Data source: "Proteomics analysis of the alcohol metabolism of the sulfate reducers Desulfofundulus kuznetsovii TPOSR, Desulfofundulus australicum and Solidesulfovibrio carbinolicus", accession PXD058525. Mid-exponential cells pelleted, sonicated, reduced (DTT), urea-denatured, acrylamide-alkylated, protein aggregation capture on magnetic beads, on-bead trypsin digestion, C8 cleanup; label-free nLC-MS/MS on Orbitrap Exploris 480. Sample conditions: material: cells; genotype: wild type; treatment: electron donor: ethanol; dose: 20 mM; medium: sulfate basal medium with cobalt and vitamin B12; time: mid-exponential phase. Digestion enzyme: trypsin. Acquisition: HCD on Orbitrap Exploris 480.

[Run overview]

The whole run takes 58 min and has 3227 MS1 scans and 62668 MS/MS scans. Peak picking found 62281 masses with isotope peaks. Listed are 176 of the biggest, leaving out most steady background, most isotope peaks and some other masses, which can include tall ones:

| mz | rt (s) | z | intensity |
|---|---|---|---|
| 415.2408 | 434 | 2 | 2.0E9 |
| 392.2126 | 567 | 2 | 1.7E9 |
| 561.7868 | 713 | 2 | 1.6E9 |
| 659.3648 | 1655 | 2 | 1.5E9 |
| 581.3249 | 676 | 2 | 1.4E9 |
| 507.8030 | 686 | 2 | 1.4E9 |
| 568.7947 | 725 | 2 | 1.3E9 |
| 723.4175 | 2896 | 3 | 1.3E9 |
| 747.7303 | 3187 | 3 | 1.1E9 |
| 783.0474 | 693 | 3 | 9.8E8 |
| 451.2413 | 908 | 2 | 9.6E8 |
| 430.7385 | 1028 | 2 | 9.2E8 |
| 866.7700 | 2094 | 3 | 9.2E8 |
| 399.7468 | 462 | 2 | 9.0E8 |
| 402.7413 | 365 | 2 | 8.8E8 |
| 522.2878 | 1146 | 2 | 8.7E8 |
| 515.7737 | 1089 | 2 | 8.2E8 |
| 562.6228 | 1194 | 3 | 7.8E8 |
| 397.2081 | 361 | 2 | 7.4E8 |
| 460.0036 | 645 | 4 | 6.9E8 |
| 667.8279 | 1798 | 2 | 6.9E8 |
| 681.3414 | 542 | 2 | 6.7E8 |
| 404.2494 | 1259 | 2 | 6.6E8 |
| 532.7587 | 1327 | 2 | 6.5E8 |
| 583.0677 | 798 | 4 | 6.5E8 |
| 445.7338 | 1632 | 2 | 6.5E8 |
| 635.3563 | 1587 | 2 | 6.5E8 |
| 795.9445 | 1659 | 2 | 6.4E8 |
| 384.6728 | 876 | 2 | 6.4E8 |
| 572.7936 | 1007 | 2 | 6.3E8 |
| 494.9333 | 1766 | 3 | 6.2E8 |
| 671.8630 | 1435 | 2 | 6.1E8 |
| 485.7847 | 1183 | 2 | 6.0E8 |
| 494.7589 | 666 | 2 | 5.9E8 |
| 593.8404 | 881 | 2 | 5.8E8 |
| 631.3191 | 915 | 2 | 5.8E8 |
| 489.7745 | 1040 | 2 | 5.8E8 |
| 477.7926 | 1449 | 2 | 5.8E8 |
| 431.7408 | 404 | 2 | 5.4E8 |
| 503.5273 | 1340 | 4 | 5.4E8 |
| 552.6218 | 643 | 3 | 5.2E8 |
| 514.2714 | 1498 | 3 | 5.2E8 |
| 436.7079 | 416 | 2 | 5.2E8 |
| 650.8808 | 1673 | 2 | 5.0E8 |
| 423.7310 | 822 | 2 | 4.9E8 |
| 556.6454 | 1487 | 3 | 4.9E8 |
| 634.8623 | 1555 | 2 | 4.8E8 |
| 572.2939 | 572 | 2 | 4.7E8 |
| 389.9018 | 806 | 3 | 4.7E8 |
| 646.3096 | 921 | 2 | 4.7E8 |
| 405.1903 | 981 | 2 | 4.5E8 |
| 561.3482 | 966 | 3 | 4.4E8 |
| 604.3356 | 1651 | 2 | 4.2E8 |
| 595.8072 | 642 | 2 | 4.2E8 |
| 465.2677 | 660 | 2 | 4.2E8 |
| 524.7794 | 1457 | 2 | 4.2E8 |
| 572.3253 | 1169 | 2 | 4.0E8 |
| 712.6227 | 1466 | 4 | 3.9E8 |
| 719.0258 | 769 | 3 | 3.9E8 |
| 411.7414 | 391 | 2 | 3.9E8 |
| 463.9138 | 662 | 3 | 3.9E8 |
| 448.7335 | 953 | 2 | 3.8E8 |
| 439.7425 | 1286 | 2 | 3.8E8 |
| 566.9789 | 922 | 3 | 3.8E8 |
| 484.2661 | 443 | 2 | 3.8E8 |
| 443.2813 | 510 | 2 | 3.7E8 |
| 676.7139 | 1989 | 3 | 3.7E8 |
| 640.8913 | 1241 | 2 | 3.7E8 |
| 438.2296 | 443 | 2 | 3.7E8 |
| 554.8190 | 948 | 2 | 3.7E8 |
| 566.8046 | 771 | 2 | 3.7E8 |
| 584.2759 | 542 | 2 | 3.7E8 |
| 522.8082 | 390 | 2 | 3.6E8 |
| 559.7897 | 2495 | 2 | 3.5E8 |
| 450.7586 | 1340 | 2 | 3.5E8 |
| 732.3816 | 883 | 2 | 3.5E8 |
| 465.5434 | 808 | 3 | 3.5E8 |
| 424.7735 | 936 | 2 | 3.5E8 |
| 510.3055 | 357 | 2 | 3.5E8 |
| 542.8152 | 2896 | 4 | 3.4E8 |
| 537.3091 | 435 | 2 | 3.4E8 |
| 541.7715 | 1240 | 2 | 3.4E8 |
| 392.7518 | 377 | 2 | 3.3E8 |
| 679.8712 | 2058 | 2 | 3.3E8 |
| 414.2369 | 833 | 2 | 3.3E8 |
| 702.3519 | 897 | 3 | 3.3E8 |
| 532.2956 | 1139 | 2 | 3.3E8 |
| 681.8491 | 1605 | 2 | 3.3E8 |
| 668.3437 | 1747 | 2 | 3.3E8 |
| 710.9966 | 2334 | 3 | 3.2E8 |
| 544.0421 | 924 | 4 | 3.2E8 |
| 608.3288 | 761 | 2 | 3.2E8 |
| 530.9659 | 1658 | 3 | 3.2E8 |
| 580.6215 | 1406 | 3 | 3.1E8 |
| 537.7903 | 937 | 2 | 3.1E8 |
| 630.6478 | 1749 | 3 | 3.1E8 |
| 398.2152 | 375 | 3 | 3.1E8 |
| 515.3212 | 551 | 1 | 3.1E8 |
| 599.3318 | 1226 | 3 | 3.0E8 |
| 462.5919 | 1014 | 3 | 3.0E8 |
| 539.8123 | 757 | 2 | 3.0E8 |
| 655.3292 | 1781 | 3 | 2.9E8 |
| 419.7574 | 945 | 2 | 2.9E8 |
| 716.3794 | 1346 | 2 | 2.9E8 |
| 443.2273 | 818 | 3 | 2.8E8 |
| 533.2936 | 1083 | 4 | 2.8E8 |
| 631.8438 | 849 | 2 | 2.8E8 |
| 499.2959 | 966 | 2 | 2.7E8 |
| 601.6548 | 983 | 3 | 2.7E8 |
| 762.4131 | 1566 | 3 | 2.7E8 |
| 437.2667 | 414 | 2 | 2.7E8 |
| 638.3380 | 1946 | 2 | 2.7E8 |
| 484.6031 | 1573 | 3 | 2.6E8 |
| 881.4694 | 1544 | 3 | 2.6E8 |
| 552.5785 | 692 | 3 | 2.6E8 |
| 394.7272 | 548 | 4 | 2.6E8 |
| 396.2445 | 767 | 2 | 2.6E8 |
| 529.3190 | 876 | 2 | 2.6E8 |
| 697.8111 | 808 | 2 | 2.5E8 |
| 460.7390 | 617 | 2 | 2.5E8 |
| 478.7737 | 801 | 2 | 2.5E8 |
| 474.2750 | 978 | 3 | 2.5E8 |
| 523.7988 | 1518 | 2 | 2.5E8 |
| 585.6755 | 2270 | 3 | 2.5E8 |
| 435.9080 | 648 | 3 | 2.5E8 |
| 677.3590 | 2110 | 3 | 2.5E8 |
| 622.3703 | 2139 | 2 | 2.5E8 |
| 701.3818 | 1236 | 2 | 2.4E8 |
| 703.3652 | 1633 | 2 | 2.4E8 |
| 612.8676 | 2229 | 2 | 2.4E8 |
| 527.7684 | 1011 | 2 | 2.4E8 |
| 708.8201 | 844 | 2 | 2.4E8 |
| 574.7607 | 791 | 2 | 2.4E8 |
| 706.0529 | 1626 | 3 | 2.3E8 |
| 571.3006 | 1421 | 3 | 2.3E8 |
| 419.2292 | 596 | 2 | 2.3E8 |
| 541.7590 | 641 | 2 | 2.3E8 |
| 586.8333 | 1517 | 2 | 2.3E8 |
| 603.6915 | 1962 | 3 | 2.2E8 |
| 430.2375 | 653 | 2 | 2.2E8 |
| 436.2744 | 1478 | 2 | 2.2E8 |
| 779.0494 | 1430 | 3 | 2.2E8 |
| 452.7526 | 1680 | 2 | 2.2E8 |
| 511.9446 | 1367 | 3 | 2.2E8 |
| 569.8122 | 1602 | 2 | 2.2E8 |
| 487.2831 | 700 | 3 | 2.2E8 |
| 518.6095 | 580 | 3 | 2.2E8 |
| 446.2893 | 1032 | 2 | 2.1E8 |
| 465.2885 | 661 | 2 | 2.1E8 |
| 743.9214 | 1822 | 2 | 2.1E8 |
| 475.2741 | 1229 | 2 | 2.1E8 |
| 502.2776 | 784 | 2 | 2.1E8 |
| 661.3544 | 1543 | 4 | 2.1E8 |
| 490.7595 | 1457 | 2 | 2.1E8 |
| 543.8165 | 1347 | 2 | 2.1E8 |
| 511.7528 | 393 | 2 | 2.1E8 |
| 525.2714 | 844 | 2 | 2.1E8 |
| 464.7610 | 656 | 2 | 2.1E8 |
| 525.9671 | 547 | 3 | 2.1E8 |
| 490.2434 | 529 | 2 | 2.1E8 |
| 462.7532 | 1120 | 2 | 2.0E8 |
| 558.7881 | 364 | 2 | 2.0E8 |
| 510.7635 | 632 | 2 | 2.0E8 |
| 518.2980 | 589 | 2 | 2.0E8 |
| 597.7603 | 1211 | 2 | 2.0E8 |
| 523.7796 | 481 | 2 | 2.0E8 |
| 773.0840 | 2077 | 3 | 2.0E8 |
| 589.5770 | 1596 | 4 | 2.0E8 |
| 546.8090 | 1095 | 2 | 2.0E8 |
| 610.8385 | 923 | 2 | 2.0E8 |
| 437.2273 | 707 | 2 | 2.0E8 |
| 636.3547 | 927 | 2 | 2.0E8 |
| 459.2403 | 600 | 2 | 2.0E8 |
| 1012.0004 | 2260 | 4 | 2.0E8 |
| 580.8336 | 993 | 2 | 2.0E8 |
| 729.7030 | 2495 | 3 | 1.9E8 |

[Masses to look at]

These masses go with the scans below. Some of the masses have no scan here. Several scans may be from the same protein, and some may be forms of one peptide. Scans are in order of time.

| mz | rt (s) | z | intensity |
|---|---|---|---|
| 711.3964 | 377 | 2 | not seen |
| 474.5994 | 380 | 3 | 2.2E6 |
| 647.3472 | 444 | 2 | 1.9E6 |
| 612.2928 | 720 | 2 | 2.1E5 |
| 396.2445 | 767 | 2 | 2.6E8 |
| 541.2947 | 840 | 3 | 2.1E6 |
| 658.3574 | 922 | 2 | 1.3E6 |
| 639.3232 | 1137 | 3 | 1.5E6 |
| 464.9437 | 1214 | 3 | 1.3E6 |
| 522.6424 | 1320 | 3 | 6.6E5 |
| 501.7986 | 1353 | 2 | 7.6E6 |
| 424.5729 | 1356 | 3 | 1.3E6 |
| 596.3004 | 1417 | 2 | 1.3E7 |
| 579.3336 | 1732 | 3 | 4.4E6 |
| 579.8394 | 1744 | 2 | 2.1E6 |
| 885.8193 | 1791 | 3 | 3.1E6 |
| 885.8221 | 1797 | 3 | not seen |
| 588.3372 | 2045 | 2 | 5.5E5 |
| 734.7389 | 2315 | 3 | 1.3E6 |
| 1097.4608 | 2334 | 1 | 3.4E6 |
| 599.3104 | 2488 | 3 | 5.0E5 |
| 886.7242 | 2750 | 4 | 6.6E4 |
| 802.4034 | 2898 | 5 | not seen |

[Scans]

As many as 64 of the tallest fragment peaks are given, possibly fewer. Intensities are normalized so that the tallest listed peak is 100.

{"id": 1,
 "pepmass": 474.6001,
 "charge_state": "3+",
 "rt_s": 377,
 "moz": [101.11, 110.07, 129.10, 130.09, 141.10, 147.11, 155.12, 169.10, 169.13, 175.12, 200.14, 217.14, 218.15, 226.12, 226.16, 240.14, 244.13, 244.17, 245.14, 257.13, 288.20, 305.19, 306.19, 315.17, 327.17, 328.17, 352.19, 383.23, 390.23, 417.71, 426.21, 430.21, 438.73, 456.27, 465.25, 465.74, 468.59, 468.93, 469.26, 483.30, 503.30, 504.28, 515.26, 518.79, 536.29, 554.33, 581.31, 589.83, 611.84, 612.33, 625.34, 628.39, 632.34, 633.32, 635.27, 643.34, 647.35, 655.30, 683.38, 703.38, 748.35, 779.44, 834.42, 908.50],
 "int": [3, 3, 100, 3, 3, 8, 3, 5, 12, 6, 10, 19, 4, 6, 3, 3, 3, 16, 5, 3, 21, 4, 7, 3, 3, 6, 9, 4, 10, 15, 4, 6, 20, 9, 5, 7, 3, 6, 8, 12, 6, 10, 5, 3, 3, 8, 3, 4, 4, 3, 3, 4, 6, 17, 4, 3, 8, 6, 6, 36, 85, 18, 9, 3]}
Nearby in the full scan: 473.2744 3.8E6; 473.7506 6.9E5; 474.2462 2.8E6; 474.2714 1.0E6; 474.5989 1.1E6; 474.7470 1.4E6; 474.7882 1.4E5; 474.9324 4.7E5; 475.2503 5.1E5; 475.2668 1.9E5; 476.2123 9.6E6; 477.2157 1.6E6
Interpreted peaks: 101.11 a1+, 129.10 y1-H2O+, 130.09 y1-NH3+, 147.11 y1+, 200.14 b2+, 226.16 y2-H2O+, 244.17 y2+, 390.23 y8++, 426.21 b8-NH3++, 468.59 precursor-H2O+++, 468.93 precursor-NH3+++, 483.30 y5+, 518.79 y10++, 554.33 y6+, 581.31 b12-NH3++, 589.83 b12++, 611.84 y12++, 625.34 b6-H2O+, 643.34 b6+, 647.35 y13++, 779.44 y8+, 908.50 y9+
Top hit: KAADKEPQAPAAPK, 99%
From: Thioredoxin reductase (C3Y92_14245, A0A4P6HQA0, Solidesulfovibrio carbinolicus)
Probably mixed in: AKDESREI, 2+, precursor 474.25. Ions: 315.17 b3+, 504.28 y4+, 633.32 y5+, 748.35 y6+

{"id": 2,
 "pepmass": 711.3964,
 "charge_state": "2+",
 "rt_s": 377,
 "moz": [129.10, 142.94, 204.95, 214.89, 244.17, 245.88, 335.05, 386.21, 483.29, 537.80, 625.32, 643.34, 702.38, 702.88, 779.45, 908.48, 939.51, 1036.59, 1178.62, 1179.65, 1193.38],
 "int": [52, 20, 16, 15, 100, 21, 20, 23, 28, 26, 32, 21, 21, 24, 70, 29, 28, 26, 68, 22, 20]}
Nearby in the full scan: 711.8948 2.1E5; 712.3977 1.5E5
The same neutral mass as scan 1, in a different charge state and at about the same time. Recurring here: scan 1's b6+, y2+, y5+, y8+ and y9+.
Interpreted peaks: 129.10 y1-H2O+, 244.17 y2+, 386.21 b4+, 483.29 y5+, 625.32 b6-H2O+, 643.34 b6+, 702.38 precursor-H2O++, 702.88 precursor-NH3++, 779.45 y8+, 908.48 y9+, 939.51 b9+, 1036.59 y10+, 1178.62 b12+
Top hit: KAADKEPQAPAAPK, 90%
From: Thioredoxin reductase (C3Y92_14245, A0A4P6HQA0, Solidesulfovibrio carbinolicus)

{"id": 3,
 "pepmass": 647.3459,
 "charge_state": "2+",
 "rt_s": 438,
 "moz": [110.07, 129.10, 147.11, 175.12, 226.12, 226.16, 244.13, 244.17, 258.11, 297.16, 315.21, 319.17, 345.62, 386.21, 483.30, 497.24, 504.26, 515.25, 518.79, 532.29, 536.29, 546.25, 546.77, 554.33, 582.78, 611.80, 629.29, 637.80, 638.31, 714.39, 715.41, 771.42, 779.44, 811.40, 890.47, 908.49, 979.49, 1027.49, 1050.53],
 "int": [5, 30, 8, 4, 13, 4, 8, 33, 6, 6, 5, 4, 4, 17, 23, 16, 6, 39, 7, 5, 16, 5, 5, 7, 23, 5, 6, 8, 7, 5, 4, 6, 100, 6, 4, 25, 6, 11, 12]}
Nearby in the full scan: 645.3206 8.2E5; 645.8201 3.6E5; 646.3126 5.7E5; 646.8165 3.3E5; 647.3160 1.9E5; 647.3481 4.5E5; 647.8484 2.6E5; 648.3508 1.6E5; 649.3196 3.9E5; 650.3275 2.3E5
Relative to scan 2, this peptide measures about 128.10 Da lighter. Recurring here: scan 2's y2+, y5+, y8+ and y9+. Moved by the same mass: scan 2's b4+ to 258.11 (b3+ here), b6+ to 515.25 (b5+ here), b9+ to 811.40 (b8+ here), b12+ to 1050.53 (b11+ here).
Interpreted peaks: 129.10 y1-H2O+, 147.11 y1+, 226.12 int. PQ, 226.16 y2-H2O+, 244.17 y2+, 258.11 b3+, 297.16 int. PQA, 315.21 y3+, 386.21 b4+, 483.30 y5+, 497.24 b5-H2O+, 515.25 b5+, 518.79 y10++, 536.29 int. PQAPAA, 554.33 y6+, 779.44 y8+, 811.40 b8+, 908.49 y9+, 979.49 b10+, 1050.53 b11+
Top hit: AADKEPQAPAAPK, 99%
From: Thioredoxin reductase (C3Y92_14245, A0A4P6HQA0, Solidesulfovibrio carbinolicus)

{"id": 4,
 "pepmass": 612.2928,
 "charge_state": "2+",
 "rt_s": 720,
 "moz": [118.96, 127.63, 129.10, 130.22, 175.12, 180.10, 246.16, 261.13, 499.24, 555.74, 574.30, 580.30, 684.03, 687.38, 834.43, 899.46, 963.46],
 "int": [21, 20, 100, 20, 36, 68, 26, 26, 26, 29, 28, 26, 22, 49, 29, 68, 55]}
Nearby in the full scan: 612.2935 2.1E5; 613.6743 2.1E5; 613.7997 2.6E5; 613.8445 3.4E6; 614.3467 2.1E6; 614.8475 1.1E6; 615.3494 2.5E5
Interpreted peaks: 175.12 y1+, 246.16 y2+, 261.13 b2+, 555.74 y9++, 574.30 y5+, 687.38 y6+, 834.43 y7+, 899.46 y8-CH4SO+, 963.46 y8+
Top hit: LM(+15.99)EM(+15.99)IAEQAR, 99%
From: Thioredoxin reductase (C3Y92_14245, A0A4P6HQA0, Solidesulfovibrio carbinolicus)

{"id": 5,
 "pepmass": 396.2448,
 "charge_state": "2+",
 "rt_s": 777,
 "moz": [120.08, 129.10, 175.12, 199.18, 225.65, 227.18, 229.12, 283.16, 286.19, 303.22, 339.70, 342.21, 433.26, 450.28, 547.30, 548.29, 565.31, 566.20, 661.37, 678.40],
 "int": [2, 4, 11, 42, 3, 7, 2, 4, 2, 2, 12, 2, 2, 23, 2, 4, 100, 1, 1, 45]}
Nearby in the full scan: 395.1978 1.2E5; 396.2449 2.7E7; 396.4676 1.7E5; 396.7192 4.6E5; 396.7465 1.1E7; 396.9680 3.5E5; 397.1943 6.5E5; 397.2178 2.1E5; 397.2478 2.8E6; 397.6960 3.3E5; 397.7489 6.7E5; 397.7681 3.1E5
Interpreted peaks: 120.08 immonium F, 175.12 y1+, 199.18 a2+, 227.18 b2+, 283.16 y5++, 339.70 y6++, 547.30 y5-H2O+, 548.29 y5-NH3+, 565.31 y5+, 661.37 y6-NH3+, 678.40 y6+
Top hit: LLVFSGR, 55%
From: Sulfur carrier protein FdhD (fdhD, A0A1M4XDP8, Desulfofundulus australicus), if the peptide is right

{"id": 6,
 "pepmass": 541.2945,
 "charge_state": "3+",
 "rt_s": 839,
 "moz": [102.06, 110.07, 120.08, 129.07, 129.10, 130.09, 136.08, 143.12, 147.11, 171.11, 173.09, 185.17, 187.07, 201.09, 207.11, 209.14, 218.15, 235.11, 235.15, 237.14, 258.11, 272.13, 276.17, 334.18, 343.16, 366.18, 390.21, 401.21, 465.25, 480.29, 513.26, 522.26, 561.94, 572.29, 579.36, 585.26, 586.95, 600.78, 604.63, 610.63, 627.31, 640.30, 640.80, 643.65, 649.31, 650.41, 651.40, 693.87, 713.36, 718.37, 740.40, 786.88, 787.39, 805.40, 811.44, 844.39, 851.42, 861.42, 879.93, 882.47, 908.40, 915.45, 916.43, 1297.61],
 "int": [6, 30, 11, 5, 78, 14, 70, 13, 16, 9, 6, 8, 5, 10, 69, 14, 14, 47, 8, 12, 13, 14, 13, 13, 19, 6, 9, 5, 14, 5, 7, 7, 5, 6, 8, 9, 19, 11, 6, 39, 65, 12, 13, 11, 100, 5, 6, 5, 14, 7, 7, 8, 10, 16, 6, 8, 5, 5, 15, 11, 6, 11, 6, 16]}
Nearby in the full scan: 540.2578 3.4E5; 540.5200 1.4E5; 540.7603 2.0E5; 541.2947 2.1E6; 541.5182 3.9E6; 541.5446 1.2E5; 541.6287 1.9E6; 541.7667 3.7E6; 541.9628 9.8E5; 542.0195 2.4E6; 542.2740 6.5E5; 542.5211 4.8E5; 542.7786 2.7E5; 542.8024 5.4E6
Interpreted peaks: 102.06 immonium E, 110.07 immonium H, 129.10 y1-H2O+, 130.09 y1-NH3+, 136.08 immonium Y, 147.11 y1+, 209.14 a2+, 218.15 y2+, 237.14 b2+, 334.18 int. AVY, 366.18 b3+, 465.25 b4+, 480.29 y4+, 513.26 b9-H2O++, 522.26 b9++, 579.36 y5+, 844.39 b7+
Top hit: HVEVYTDKAVYVAK, 99%
From: Thioredoxin reductase (C3Y92_14245, A0A4P6HQA0, Solidesulfovibrio carbinolicus)
Probably mixed in: AEAAIPEPER, 2+, precursor 541.78. Ions: 201.09 b2+, 272.13 b3+, 343.16 b4+, 401.21 y3+, 627.31 y5+, 740.40 y6+, 811.44 y7+, 882.47 y8+

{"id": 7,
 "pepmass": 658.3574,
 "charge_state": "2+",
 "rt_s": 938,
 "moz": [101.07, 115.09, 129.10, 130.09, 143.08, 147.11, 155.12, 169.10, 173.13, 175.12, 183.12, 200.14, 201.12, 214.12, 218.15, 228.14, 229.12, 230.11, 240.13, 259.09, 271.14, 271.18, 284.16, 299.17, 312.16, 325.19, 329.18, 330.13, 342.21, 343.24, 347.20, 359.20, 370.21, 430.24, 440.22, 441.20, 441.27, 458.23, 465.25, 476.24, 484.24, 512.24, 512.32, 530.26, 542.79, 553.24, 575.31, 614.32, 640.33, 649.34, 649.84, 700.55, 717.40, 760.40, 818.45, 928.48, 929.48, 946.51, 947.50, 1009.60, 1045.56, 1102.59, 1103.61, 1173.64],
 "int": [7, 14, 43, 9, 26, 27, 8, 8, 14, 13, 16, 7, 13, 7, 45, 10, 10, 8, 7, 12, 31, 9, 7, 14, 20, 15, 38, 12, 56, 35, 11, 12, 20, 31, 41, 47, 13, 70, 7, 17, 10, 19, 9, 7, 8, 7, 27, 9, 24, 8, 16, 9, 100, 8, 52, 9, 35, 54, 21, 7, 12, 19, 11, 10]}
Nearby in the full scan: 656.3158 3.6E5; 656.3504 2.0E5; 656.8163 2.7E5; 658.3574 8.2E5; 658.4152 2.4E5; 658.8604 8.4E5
Interpreted peaks: 101.07 immonium Q, 115.09 a2+, 129.10 y1-H2O+, 130.09 y1-NH3+, 143.08 b2+, 147.11 y1+, 214.12 b3+, 228.14 int. AGV, 271.14 b4+, 299.17 int. AAGV, 329.18 int. VQT, 343.24 y3+, 359.20 y7++, 370.21 b5+, 465.25 y9-NH3++, 542.79 y11-H2O++, 614.32 y13-NH3++, 649.84 precursor-NH3++, 717.40 y7+, 818.45 y8+, 928.48 y9-H2O+, 929.48 y9-NH3+, 946.51 y9+, 1045.56 y10+, 1102.59 y11+, 1173.64 y12+
Top hit: AAAGVQTPGGYPVK, 99%
From: Thioredoxin reductase (C3Y92_14245, A0A4P6HQA0, Solidesulfovibrio carbinolicus)

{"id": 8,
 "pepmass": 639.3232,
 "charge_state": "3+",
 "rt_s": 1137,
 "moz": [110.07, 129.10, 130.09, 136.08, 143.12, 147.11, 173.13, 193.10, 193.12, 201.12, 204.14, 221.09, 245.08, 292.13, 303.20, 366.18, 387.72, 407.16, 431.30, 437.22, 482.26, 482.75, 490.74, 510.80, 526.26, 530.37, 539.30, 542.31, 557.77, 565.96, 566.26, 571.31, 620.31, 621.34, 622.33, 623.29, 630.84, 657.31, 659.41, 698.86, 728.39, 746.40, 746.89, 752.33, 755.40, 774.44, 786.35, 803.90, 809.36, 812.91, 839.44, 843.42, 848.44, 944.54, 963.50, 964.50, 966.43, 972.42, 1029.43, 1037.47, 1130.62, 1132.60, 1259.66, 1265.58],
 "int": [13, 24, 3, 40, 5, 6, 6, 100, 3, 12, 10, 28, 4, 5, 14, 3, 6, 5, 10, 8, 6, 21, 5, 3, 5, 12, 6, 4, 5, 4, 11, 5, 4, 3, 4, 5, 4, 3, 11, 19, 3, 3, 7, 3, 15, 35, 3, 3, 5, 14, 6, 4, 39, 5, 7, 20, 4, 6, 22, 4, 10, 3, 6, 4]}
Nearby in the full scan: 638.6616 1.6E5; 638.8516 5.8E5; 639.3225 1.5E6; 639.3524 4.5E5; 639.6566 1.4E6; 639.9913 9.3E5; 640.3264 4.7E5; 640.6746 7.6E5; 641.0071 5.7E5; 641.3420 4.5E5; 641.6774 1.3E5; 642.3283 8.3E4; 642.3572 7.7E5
Interpreted peaks: 110.07 immonium H, 129.10 y1-H2O+, 130.09 y1-NH3+, 136.08 immonium Y, 147.11 y1+, 193.10 a2+, 204.14 y2+, 221.09 b2+, 245.08 int. DE, 292.13 b3+, 303.20 y3+, 387.72 y7++, 407.16 b4+, 431.30 y4+, 437.22 int. ADIH, 530.37 y5+, 565.96 y16+++, 620.31 y17+++, 657.31 b6+, 659.41 y6+, 698.86 y13++, 746.40 y14-H2O++, 746.89 y14-NH3++, 755.40 y14++, 774.44 y7+, 786.35 b7+, 803.90 y15-H2O++, 812.91 y15++, 839.44 y16-H2O++, 848.44 y16++, 944.54 y9+, 972.42 b9+, 1029.43 b10+, 1130.62 y11+, 1259.66 y12+
Top hit: GYADIHEGEGIDEVKVGK, 99%
From: Thioredoxin reductase (C3Y92_14245, A0A4P6HQA0, Solidesulfovibrio carbinolicus)

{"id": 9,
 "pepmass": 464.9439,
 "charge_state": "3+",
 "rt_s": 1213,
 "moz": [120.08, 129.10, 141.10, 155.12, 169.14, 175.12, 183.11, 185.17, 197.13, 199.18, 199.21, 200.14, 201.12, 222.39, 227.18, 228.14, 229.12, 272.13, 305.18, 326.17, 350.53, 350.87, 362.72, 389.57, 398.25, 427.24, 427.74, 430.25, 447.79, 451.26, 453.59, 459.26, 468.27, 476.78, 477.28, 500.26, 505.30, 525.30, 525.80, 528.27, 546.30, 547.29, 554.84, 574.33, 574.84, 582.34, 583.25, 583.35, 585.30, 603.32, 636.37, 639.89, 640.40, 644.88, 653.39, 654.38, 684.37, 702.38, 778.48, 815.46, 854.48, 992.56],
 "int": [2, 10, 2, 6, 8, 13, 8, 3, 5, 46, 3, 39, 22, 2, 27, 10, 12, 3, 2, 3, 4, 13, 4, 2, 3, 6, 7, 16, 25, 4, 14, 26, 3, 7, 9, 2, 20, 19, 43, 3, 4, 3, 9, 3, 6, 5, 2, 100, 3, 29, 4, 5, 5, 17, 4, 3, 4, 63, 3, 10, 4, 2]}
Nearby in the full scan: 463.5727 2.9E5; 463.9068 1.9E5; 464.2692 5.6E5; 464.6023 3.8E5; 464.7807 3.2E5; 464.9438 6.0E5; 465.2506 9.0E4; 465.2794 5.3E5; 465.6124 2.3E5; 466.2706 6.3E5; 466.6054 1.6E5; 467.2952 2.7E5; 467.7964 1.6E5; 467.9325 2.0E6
Interpreted peaks: 175.12 y1+, 200.14 a2+, 228.14 b2+, 272.13 int. GVD, 398.25 y6++, 447.79 y7++, 451.26 y3-NH3+, 505.30 y8++, 554.84 y9++, 574.84 y10-NH3++, 583.35 y10++, 639.89 y11++, 778.48 y6-NH3+, 992.56 y8-NH3+
Top hit: NLGVDVTLIHRR, 99%
From: Thioredoxin reductase (C3Y92_14245, A0A4P6HQA0, Solidesulfovibrio carbinolicus)

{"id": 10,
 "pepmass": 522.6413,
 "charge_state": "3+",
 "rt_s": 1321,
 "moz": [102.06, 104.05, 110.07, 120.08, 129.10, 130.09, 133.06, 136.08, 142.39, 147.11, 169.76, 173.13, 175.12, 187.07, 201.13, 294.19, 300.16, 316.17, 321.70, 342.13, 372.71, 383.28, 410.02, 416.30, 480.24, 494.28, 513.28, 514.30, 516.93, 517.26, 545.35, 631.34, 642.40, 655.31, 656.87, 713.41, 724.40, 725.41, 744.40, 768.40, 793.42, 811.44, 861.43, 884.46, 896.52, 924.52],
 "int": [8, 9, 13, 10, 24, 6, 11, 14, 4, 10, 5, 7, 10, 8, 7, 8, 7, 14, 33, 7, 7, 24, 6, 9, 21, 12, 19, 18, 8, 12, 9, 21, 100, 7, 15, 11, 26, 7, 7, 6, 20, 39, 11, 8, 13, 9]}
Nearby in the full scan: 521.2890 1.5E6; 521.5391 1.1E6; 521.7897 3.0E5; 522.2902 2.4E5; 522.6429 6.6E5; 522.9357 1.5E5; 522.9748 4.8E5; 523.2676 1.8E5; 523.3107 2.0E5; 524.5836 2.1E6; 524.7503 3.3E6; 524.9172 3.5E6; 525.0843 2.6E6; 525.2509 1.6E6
Interpreted peaks: 102.06 immonium E, 129.10 y1-H2O+, 130.09 y1-NH3+, 147.11 y1+, 173.13 int. SL-CO, 201.13 int. SL, 321.70 y5++, 342.13 int. PED, 383.28 b3+, 416.30 y3+, 545.35 y4+, 642.40 y5+, 724.40 b6+, 793.42 b7-H2O+, 811.44 b7+, 896.52 a8+, 924.52 b8+
Top hit: RLIPEDSLPELRK, 99%
From: Thioredoxin reductase (C3Y92_14245, A0A4P6HQA0, Solidesulfovibrio carbinolicus)

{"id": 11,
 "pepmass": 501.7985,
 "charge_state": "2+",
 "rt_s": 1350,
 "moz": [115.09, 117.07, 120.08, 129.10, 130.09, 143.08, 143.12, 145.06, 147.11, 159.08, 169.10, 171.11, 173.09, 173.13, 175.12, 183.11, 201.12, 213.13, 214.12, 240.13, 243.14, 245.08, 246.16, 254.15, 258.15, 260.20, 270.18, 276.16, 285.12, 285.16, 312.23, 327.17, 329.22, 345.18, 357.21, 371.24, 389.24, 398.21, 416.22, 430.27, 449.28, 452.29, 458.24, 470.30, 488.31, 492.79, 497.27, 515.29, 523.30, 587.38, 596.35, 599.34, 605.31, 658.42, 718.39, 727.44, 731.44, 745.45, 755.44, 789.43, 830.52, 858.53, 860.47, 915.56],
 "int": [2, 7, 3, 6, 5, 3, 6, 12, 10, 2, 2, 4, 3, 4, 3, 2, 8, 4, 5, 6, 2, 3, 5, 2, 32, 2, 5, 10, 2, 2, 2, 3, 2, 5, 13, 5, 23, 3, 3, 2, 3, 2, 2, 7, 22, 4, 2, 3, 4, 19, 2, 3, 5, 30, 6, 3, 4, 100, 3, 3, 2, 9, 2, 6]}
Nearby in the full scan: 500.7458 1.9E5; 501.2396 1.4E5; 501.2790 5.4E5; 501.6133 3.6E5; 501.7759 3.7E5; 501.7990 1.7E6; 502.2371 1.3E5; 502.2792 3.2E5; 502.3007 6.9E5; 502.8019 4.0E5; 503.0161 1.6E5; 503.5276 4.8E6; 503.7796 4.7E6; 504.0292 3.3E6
Interpreted peaks: 117.07 a2+, 129.10 y1-H2O+, 130.09 y1-NH3+, 143.12 int. GL-CO, 145.06 b2+, 147.11 y1+, 159.08 int. SA, 171.11 int. GL, 173.13 int. LS-CO, 183.11 int. LS-H2O, 201.12 int. LS, 240.13 b3-H2O+, 243.14 int. LE, 258.15 b3+, 270.18 int. AVV, 276.16 y2+, 312.23 int. VVL, 327.17 b4-H2O+, 345.18 b4+, 357.21 int. SAVV, 371.24 y3-H2O+, 389.24 y3+, 398.21 b5-H2O+, 416.22 b5+, 449.28 y9-H2O++, 470.30 y4-H2O+, 488.31 y4+, 492.79 precursor-H2O++, 497.27 b6-H2O+, 515.29 b6+, 587.38 y5+, 596.35 b7-H2O+, 658.42 y6+, 727.44 b8+, 745.45 y7+, 858.53 y8+, 915.56 y9+
Top hit: SGLSAVVLEK, 99%
From: Thioredoxin reductase (C3Y92_14245, A0A4P6HQA0, Solidesulfovibrio carbinolicus)
Probably mixed in: AAAALFPDAR, 2+, precursor 501.77. Ions: 143.08 b2+, 175.12 y1+, 214.12 b3+, 246.16 y2+, 285.16 b4+, 458.24 y4+, 605.31 y5+, 718.39 y6+, 789.43 y7+, 860.47 y8+

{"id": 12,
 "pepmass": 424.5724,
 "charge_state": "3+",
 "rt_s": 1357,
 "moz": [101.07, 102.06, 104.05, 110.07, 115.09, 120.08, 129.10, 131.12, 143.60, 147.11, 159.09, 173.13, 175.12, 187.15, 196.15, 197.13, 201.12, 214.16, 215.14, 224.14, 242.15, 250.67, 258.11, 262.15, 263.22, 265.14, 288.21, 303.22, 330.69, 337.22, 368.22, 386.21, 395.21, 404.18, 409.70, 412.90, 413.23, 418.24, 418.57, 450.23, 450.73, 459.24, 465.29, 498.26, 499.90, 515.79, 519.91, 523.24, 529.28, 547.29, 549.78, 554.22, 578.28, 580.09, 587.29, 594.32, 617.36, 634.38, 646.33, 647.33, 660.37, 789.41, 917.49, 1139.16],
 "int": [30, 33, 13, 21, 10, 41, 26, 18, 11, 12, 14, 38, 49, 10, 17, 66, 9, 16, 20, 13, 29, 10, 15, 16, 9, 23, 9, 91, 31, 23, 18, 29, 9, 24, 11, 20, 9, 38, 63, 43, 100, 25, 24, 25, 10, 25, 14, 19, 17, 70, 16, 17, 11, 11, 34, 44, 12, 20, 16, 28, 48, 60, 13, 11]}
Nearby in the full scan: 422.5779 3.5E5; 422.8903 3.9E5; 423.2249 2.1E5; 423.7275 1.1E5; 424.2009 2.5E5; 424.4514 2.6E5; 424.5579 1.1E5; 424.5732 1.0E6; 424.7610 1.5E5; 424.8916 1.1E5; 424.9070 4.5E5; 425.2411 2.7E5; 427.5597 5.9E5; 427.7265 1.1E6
Interpreted peaks: 101.07 a1+, 102.06 immonium E, 143.60 y2-NH3++, 175.12 y1+, 214.16 a2+, 224.14 b2-H2O+, 242.15 b2+, 258.11 int. QE, 265.14 y4-H2O++, 303.22 y2+, 330.69 y5++, 337.22 b3-H2O+, 386.21 y6-H2O++, 395.21 y6++, 418.24 y3+, 418.57 precursor-H2O+++, 450.23 y7-H2O++, 450.73 y7-NH3++, 459.24 y7++, 465.29 b4-H2O+, 515.79 y8++, 529.28 y4-H2O+, 547.29 y4+, 594.32 b5-H2O+, 660.37 y5+, 789.41 y6+, 917.49 y7+
Top hit: QLLQELEDKR, 99%
From: Thioredoxin reductase (C3Y92_14245, A0A4P6HQA0, Solidesulfovibrio carbinolicus)

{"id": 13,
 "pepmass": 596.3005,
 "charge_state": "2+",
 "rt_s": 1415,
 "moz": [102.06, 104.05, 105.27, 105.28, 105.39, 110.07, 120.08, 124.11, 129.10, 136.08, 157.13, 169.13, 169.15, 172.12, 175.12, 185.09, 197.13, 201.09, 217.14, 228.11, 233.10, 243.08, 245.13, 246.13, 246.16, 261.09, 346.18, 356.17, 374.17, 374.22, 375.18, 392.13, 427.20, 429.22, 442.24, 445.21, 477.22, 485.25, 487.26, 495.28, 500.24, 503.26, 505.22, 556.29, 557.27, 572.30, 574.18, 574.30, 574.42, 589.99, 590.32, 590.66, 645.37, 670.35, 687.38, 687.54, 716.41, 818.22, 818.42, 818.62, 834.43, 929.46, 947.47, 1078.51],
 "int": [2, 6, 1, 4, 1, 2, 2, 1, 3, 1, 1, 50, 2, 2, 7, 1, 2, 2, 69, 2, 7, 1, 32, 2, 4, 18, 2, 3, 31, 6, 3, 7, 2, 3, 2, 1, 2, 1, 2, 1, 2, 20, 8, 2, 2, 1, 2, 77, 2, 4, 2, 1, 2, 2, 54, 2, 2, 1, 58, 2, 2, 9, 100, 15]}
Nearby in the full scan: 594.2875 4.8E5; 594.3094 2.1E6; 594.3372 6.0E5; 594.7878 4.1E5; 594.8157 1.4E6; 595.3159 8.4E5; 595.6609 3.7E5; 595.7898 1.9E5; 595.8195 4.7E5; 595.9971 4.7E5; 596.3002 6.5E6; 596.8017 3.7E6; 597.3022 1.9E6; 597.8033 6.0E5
Against scan 4, this peptide measures about 31.98 Da lighter. The peaks in common include that scan's y1+, y2+, y5+ and y6+.
Interpreted peaks: 102.06 immonium E, 104.05 immonium M, 175.12 y1+, 201.09 int. AE, 217.14 a2+, 233.10 int. ME-CO, 243.08 int. ME-H2O, 245.13 b2+, 246.16 y2+, 261.09 int. ME, 346.18 a3+, 356.17 b3-H2O+, 374.22 y3+, 392.13 int. MEM, 445.21 int. EMIA, 477.22 a4+, 485.25 y4-H2O+, 503.26 y4+, 505.22 b4+, 556.29 y5-H2O+, 557.27 y5-NH3+, 574.30 y5+, 670.35 y6-NH3+, 687.38 y6+, 818.42 y7+, 929.46 y8-H2O+, 947.47 y8+, 1078.51 y9+
Top hit: LMEMIAEQAR, 99%
From: Thioredoxin reductase (C3Y92_14245, A0A4P6HQA0, Solidesulfovibrio carbinolicus)

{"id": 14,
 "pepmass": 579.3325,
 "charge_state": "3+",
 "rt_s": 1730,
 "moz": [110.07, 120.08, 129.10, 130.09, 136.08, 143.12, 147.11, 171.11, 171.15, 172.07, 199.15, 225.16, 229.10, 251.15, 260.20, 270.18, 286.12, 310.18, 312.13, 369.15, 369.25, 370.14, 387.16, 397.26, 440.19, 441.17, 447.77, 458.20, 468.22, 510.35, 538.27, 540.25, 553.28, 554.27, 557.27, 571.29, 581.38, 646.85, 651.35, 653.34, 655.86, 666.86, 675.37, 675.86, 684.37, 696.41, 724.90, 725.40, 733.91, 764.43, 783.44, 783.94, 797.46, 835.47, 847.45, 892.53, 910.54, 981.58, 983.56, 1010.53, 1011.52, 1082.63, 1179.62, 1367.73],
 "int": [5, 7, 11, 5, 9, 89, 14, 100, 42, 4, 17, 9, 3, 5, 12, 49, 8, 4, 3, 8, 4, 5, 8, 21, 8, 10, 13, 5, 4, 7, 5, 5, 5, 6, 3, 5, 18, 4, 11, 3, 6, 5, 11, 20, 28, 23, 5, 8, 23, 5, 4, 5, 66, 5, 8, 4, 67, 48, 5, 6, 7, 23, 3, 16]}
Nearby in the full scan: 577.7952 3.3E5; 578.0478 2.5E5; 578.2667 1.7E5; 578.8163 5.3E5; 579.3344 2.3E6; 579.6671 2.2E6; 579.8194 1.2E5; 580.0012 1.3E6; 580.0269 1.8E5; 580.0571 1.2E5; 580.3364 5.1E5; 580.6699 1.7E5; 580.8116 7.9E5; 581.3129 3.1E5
Interpreted peaks: 110.07 immonium H, 129.10 y1-H2O+, 130.09 y1-NH3+, 143.12 a2+, 147.11 y1+, 171.11 b2+, 171.15 int. VV-CO, 172.07 int. GN, 199.15 int. VV, 229.10 int. GGN, 251.15 int. LH, 260.20 y2+, 270.18 b3+, 286.12 int. GGGN, 369.25 b4+, 397.26 y3+, 510.35 y4+, 581.38 y5+, 655.86 y13++, 675.37 y14-H2O++, 675.86 y14-NH3++, 684.37 y14++, 696.41 y6+, 724.90 y15-H2O++, 725.40 y15-H2O++ isotope, 733.91 y15++, 783.44 y16++, 783.94 y16++ isotope, 797.46 y7+, 892.53 y8-H2O+, 910.54 y8+, 981.58 y9+, 1082.63 y10+, 1367.73 y14+
Top hit: AVVVGGGNTALTDALHLK, 99%
From: Thioredoxin reductase (C3Y92_14245, A0A4P6HQA0, Solidesulfovibrio carbinolicus)

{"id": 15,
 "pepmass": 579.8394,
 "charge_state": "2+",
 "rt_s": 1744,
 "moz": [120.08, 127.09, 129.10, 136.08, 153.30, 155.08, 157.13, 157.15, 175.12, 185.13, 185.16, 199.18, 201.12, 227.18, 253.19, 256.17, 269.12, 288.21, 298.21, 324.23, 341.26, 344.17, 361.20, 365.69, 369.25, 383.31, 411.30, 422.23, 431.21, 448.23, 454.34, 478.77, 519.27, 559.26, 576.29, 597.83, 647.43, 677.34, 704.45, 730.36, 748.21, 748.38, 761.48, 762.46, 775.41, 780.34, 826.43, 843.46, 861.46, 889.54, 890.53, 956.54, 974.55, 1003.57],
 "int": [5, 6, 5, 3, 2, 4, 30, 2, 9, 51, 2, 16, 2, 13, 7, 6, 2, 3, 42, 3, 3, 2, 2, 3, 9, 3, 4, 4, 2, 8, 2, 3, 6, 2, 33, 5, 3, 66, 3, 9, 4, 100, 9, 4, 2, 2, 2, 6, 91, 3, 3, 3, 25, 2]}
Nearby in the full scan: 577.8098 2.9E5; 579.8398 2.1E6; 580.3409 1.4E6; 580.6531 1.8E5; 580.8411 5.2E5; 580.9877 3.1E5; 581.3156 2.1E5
Interpreted peaks: 157.13 a2+, 175.12 y1+, 185.13 b2+, 199.18 int. LI-CO, 227.18 int. LI, 298.21 b3+, 344.17 y2-NH3+, 361.20 y2+, 365.69 y7-H2O++, 411.30 b4+, 422.23 y8-H2O++, 431.21 y3-NH3+, 448.23 y3+, 478.77 y9-H2O++, 519.27 y4+, 576.29 y5+, 677.34 y6+, 730.36 y7-H2O+, 748.38 y7+, 843.46 y8-H2O+, 861.46 y8+, 956.54 y9-H2O+, 974.55 y9+
Top hit: ALILATGASWR, 99%
From: Thioredoxin reductase (C3Y92_14245, A0A4P6HQA0, Solidesulfovibrio carbinolicus)

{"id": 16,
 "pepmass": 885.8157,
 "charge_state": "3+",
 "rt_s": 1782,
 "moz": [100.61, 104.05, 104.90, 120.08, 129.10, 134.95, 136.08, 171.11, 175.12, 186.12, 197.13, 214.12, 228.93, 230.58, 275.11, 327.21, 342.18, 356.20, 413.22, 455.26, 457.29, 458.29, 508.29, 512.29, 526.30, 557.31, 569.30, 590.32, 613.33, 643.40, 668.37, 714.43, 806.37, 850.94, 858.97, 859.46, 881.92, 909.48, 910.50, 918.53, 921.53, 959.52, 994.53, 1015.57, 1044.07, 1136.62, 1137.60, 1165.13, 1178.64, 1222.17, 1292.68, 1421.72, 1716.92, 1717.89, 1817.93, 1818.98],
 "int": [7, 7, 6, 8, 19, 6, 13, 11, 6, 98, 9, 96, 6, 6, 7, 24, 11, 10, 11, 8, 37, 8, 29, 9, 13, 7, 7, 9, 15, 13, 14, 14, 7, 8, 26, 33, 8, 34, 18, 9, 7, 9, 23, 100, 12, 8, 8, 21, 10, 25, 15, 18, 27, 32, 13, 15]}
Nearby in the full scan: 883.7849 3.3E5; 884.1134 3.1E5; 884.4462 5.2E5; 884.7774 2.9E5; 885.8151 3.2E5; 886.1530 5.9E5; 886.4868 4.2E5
Interpreted peaks: 120.08 immonium F, 136.08 immonium Y, 171.11 int. IG, 175.12 y1+, 186.12 a2+, 197.13 int. PV, 214.12 b2+, 327.21 b3+, 342.18 int. GGQV, 356.20 int. IGGQ, 457.29 y4+, 508.29 y10++, 569.30 b6+, 643.40 y6+, 668.37 b7+, 714.43 y7+, 858.97 y16++, 909.48 y17++, 918.53 y9+, 921.53 b10-H2O+, 994.53 y19++, 1015.57 y10+, 1044.07 y20++, 1136.62 y22++, 1165.13 y23++, 1178.64 y11+, 1292.68 y12+, 1421.72 y13+, 1716.92 y16+, 1817.93 y17+
Top hit: NVIGGQVAVTPVVENYPGFASVPGKR, 99%
From: Thioredoxin reductase (C3Y92_14245, A0A4P6HQA0, Solidesulfovibrio carbinolicus)

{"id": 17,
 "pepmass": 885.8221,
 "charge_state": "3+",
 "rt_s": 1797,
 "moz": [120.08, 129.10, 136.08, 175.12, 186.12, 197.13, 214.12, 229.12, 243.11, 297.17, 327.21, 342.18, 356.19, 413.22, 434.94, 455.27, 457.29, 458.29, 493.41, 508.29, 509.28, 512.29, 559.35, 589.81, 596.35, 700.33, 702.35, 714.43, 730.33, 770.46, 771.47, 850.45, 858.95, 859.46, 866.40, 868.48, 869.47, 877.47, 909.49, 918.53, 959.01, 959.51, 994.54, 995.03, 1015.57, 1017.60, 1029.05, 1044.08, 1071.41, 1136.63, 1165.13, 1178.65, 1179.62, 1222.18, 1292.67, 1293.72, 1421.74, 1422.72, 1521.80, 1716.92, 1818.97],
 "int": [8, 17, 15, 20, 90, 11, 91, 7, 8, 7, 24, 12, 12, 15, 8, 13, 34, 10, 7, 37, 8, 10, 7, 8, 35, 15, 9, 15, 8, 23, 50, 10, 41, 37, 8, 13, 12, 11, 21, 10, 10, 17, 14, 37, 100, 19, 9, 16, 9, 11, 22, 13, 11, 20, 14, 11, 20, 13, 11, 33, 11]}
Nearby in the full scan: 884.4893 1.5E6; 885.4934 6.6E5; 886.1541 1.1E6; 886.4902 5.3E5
Same precursor as scan 16 and at about the same time. The peaks in common include that scan's y13+, y16+, y16++, y17++, y19++, y20++, y22++ and y23++.
Interpreted peaks: 120.08 immonium F, 136.08 immonium Y, 175.12 y1+, 186.12 a2+, 197.13 int. PV, 214.12 b2+, 229.12 int. VE, 327.21 b3+, 342.18 int. GGQV, 356.19 int. IGGQ, 457.29 y4+, 508.29 y10++, 702.35 y13-H2O++, 714.43 y7+, 850.45 y16-NH3++, 858.95 y16++, 909.49 y17++, 918.53 y9+, 959.01 y18++, 959.51 y18++ isotope, 994.54 y19++, 1015.57 y10+, 1044.08 y20++, 1136.63 y22++, 1165.13 y23++, 1178.65 y11+, 1292.67 y12+, 1421.74 y13+, 1716.92 y16+
Top hit: NVIGGQVAVTPVVENYPGFASVPGKR, 99%
From: Thioredoxin reductase (C3Y92_14245, A0A4P6HQA0, Solidesulfovibrio carbinolicus)

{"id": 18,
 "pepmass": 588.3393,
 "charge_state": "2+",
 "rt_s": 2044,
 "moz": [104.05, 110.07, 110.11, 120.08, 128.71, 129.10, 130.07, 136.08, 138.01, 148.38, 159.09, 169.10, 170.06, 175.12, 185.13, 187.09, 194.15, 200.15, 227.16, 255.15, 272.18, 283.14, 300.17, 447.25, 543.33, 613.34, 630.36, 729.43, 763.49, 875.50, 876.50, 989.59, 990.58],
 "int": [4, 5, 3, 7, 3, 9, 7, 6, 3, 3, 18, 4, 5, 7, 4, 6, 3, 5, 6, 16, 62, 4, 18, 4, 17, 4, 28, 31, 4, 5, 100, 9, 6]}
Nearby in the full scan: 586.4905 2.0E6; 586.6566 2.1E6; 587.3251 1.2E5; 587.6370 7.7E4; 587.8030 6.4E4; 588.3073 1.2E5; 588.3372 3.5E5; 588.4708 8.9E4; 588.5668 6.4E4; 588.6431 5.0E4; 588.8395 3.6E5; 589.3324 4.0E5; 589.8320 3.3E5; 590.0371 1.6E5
Interpreted peaks: 120.08 immonium F, 159.09 immonium W, 175.12 y1+, 272.18 a2+, 300.17 b2+, 447.25 b3+, 543.33 y5+, 613.34 y6-NH3+, 630.36 y6+, 729.43 y7+, 876.50 y8+, 989.59 y9+
Top hit: WIFVSPGLTR, 99%
From: DNA polymerase III subunit delta (C3Y92_19195, A0A4P6I5B0, Solidesulfovibrio carbinolicus)

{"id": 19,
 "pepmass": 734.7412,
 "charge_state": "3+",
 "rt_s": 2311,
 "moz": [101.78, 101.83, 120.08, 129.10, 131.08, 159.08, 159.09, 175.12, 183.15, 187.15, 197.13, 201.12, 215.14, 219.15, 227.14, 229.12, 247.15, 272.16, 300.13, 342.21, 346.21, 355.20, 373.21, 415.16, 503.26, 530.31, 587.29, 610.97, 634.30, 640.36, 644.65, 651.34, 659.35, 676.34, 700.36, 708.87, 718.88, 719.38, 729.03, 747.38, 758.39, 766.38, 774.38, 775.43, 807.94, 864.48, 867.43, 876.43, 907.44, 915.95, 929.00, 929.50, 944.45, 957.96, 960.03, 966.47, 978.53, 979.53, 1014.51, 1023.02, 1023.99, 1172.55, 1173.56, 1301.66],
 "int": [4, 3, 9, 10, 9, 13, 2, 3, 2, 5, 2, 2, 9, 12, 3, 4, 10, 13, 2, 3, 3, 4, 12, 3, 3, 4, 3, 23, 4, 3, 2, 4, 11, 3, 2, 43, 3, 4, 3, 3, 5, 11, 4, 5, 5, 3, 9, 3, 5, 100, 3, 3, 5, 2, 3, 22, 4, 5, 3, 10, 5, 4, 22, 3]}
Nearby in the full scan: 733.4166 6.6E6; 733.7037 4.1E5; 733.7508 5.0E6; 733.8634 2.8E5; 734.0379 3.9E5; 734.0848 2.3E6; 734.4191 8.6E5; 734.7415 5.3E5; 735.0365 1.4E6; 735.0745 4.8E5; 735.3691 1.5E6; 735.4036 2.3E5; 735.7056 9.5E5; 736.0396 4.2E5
Interpreted peaks: 120.08 immonium F, 175.12 y1+, 219.15 a2+, 247.15 b2+, 342.21 int. VEL, 346.21 b3+, 503.26 y4+, 587.29 y10++, 634.30 y5+, 651.34 y11++, 747.38 y6+, 758.39 y13++, 807.94 y14++, 864.48 y15++, 876.43 y7+, 929.00 y16++, 929.50 y16++ isotope, 978.53 y17++, 1173.56 y10+, 1301.66 y11+
Top hit: FVVELVTLKPAEELMAEQR, 99%
From: Thioredoxin reductase (C3Y92_14245, A0A4P6HQA0, Solidesulfovibrio carbinolicus)

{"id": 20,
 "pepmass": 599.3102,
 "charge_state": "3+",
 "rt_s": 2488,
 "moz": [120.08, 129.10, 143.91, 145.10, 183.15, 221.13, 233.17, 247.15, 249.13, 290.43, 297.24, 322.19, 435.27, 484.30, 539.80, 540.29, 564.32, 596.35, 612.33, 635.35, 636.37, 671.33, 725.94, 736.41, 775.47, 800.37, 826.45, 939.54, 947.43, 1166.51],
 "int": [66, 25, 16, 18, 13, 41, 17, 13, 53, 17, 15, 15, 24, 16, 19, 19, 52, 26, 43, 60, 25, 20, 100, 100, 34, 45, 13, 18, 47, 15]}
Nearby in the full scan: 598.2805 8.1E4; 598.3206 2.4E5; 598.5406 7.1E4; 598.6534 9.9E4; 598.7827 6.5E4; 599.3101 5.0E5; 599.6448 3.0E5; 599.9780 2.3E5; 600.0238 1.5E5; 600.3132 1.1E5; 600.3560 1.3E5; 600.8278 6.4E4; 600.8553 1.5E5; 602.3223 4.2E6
Interpreted peaks: 120.08 immonium F, 322.19 y2+, 435.27 y3+, 540.29 b5+, 564.32 y4+, 635.35 y5+, 671.33 b6+, 736.41 y6+, 800.37 b7+, 947.43 b8+
Top hit: KPDQAMEFLTAELFR, 99%
From: DNA polymerase III subunit delta (C3Y92_19195, A0A4P6I5B0, Solidesulfovibrio carbinolicus)

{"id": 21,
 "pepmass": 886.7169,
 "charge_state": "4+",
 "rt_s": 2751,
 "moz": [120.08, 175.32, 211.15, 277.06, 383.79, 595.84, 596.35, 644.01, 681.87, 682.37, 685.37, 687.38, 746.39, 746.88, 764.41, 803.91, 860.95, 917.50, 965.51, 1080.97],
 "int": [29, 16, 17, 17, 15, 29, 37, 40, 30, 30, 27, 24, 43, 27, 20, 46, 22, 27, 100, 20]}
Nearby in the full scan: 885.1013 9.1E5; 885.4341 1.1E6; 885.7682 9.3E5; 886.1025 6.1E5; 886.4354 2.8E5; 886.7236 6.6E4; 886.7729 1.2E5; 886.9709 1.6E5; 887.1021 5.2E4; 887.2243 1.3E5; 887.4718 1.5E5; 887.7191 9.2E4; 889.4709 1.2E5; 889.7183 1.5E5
Interpreted peaks: 120.08 immonium F, 211.15 int. LP, 595.84 y12++, 596.35 y12++ isotope, 644.01 y19+++, 681.87 y14++, 682.37 y14++ isotope, 746.39 y15++, 764.41 y7-NH3+, 803.91 y16++, 965.51 y19++
Top hit: VTSAPGEHTVFDIFLPLLDEGDAPAAVPRPAANR, 60%
From: histidine kinase (C3Y92_09525, A0A4P6I117, Solidesulfovibrio carbinolicus), if the peptide is right

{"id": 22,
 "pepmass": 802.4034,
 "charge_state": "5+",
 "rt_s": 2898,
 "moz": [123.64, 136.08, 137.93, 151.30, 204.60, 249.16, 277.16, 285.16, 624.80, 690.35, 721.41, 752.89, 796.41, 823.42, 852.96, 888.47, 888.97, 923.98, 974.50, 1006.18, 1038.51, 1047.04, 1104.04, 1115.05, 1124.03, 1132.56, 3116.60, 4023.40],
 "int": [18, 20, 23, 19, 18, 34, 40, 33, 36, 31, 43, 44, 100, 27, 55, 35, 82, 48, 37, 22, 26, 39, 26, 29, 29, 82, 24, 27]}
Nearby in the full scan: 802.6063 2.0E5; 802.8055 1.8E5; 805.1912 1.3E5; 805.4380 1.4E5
Interpreted peaks: 136.08 immonium Y, 249.16 a2+, 277.16 b2+, 285.16 int. VNA, 690.35 b7+, 721.41 y5+, 752.89 y12++, 796.41 y13++, 852.96 y14++, 888.47 y15++, 923.98 y16++, 974.50 y17++, 1006.18 y28+++, 1104.04 y20++, 1124.03 y21-NH3++, 1132.56 y21++
Top hit: IYAAGDVTGGSQQIVNAVGDGSTAALSAFEDIAHPYWKK, 90%
From: Thioredoxin reductase (C3Y92_14245, A0A4P6HQA0, Solidesulfovibrio carbinolicus)

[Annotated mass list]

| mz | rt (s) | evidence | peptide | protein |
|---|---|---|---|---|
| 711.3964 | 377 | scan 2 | KAADKEPQAPAAPK | Thioredoxin reductase (A0A4P6HQA0) |
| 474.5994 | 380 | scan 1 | KAADKEPQAPAAPK | Thioredoxin reductase (A0A4P6HQA0) |
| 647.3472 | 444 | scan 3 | AADKEPQAPAAPK | Thioredoxin reductase (A0A4P6HQA0) |
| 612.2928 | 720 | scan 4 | LM(+15.99)EM(+15.99)IAEQAR | Thioredoxin reductase (A0A4P6HQA0) |
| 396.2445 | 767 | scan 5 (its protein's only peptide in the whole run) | LLVFSGR (uncertain) | fdhD, if the peptide is right (rests on one peptide) |
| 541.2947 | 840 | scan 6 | HVEVYTDKAVYVAK | Thioredoxin reductase (A0A4P6HQA0) |
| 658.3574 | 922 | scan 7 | AAAGVQTPGGYPVK | Thioredoxin reductase (A0A4P6HQA0) |
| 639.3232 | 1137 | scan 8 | GYADIHEGEGIDEVKVGK | Thioredoxin reductase (A0A4P6HQA0) |
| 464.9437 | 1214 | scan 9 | NLGVDVTLIHRR | Thioredoxin reductase (A0A4P6HQA0) |
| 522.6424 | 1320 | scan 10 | RLIPEDSLPELRK | Thioredoxin reductase (A0A4P6HQA0) |
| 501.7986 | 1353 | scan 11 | SGLSAVVLEK | Thioredoxin reductase (A0A4P6HQA0) |
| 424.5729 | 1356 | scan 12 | QLLQELEDKR | Thioredoxin reductase (A0A4P6HQA0) |
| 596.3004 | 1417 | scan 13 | LMEMIAEQAR | Thioredoxin reductase (A0A4P6HQA0) |
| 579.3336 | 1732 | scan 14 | AVVVGGGNTALTDALHLK | Thioredoxin reductase (A0A4P6HQA0) |
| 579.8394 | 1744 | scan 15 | ALILATGASWR | Thioredoxin reductase (A0A4P6HQA0) |
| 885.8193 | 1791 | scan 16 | NVIGGQVAVTPVVENYPGFASVPGKR | Thioredoxin reductase (A0A4P6HQA0) |
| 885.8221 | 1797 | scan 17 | NVIGGQVAVTPVVENYPGFASVPGKR | Thioredoxin reductase (A0A4P6HQA0) |
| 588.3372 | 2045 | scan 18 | WIFVSPGLTR | DNA polymerase III subunit delta (A0A4P6I5B0) |
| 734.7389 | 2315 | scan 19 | FVVELVTLKPAEELMAEQR | Thioredoxin reductase (A0A4P6HQA0) |
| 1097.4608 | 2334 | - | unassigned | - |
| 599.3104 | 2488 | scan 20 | KPDQAMEFLTAELFR | DNA polymerase III subunit delta (A0A4P6I5B0) |
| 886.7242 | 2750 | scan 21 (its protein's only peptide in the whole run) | VTSAPGEHTVFDIFLPLLDEGDAPAAVPRPAANR (uncertain) | histidine kinase (A0A4P6I117), if the peptide is right (rests on one peptide) |
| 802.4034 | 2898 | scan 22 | IYAAGDVTGGSQQIVNAVGDGSTAALSAFEDIAHPYWKK | Thioredoxin reductase (A0A4P6HQA0) |

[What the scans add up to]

- Scans 1, 2, 3, 4, 6, 7, 8, 9, 10, 11, 12, 13, 14, 15, 16, 17, 19 and 22: 15 peptides of Thioredoxin reductase (C3Y92_14245, A0A4P6HQA0, Solidesulfovibrio carbinolicus). These scans cover residues 11-37, 144-153, 226-258, 281-369, 400-429 and 524-562 of its 566 residues.
- Scans 18 and 20: 2 peptides of DNA polymerase III subunit delta (C3Y92_19195, A0A4P6I5B0, Solidesulfovibrio carbinolicus). These scans cover residues 126-135 and 303-317 of its 331 residues.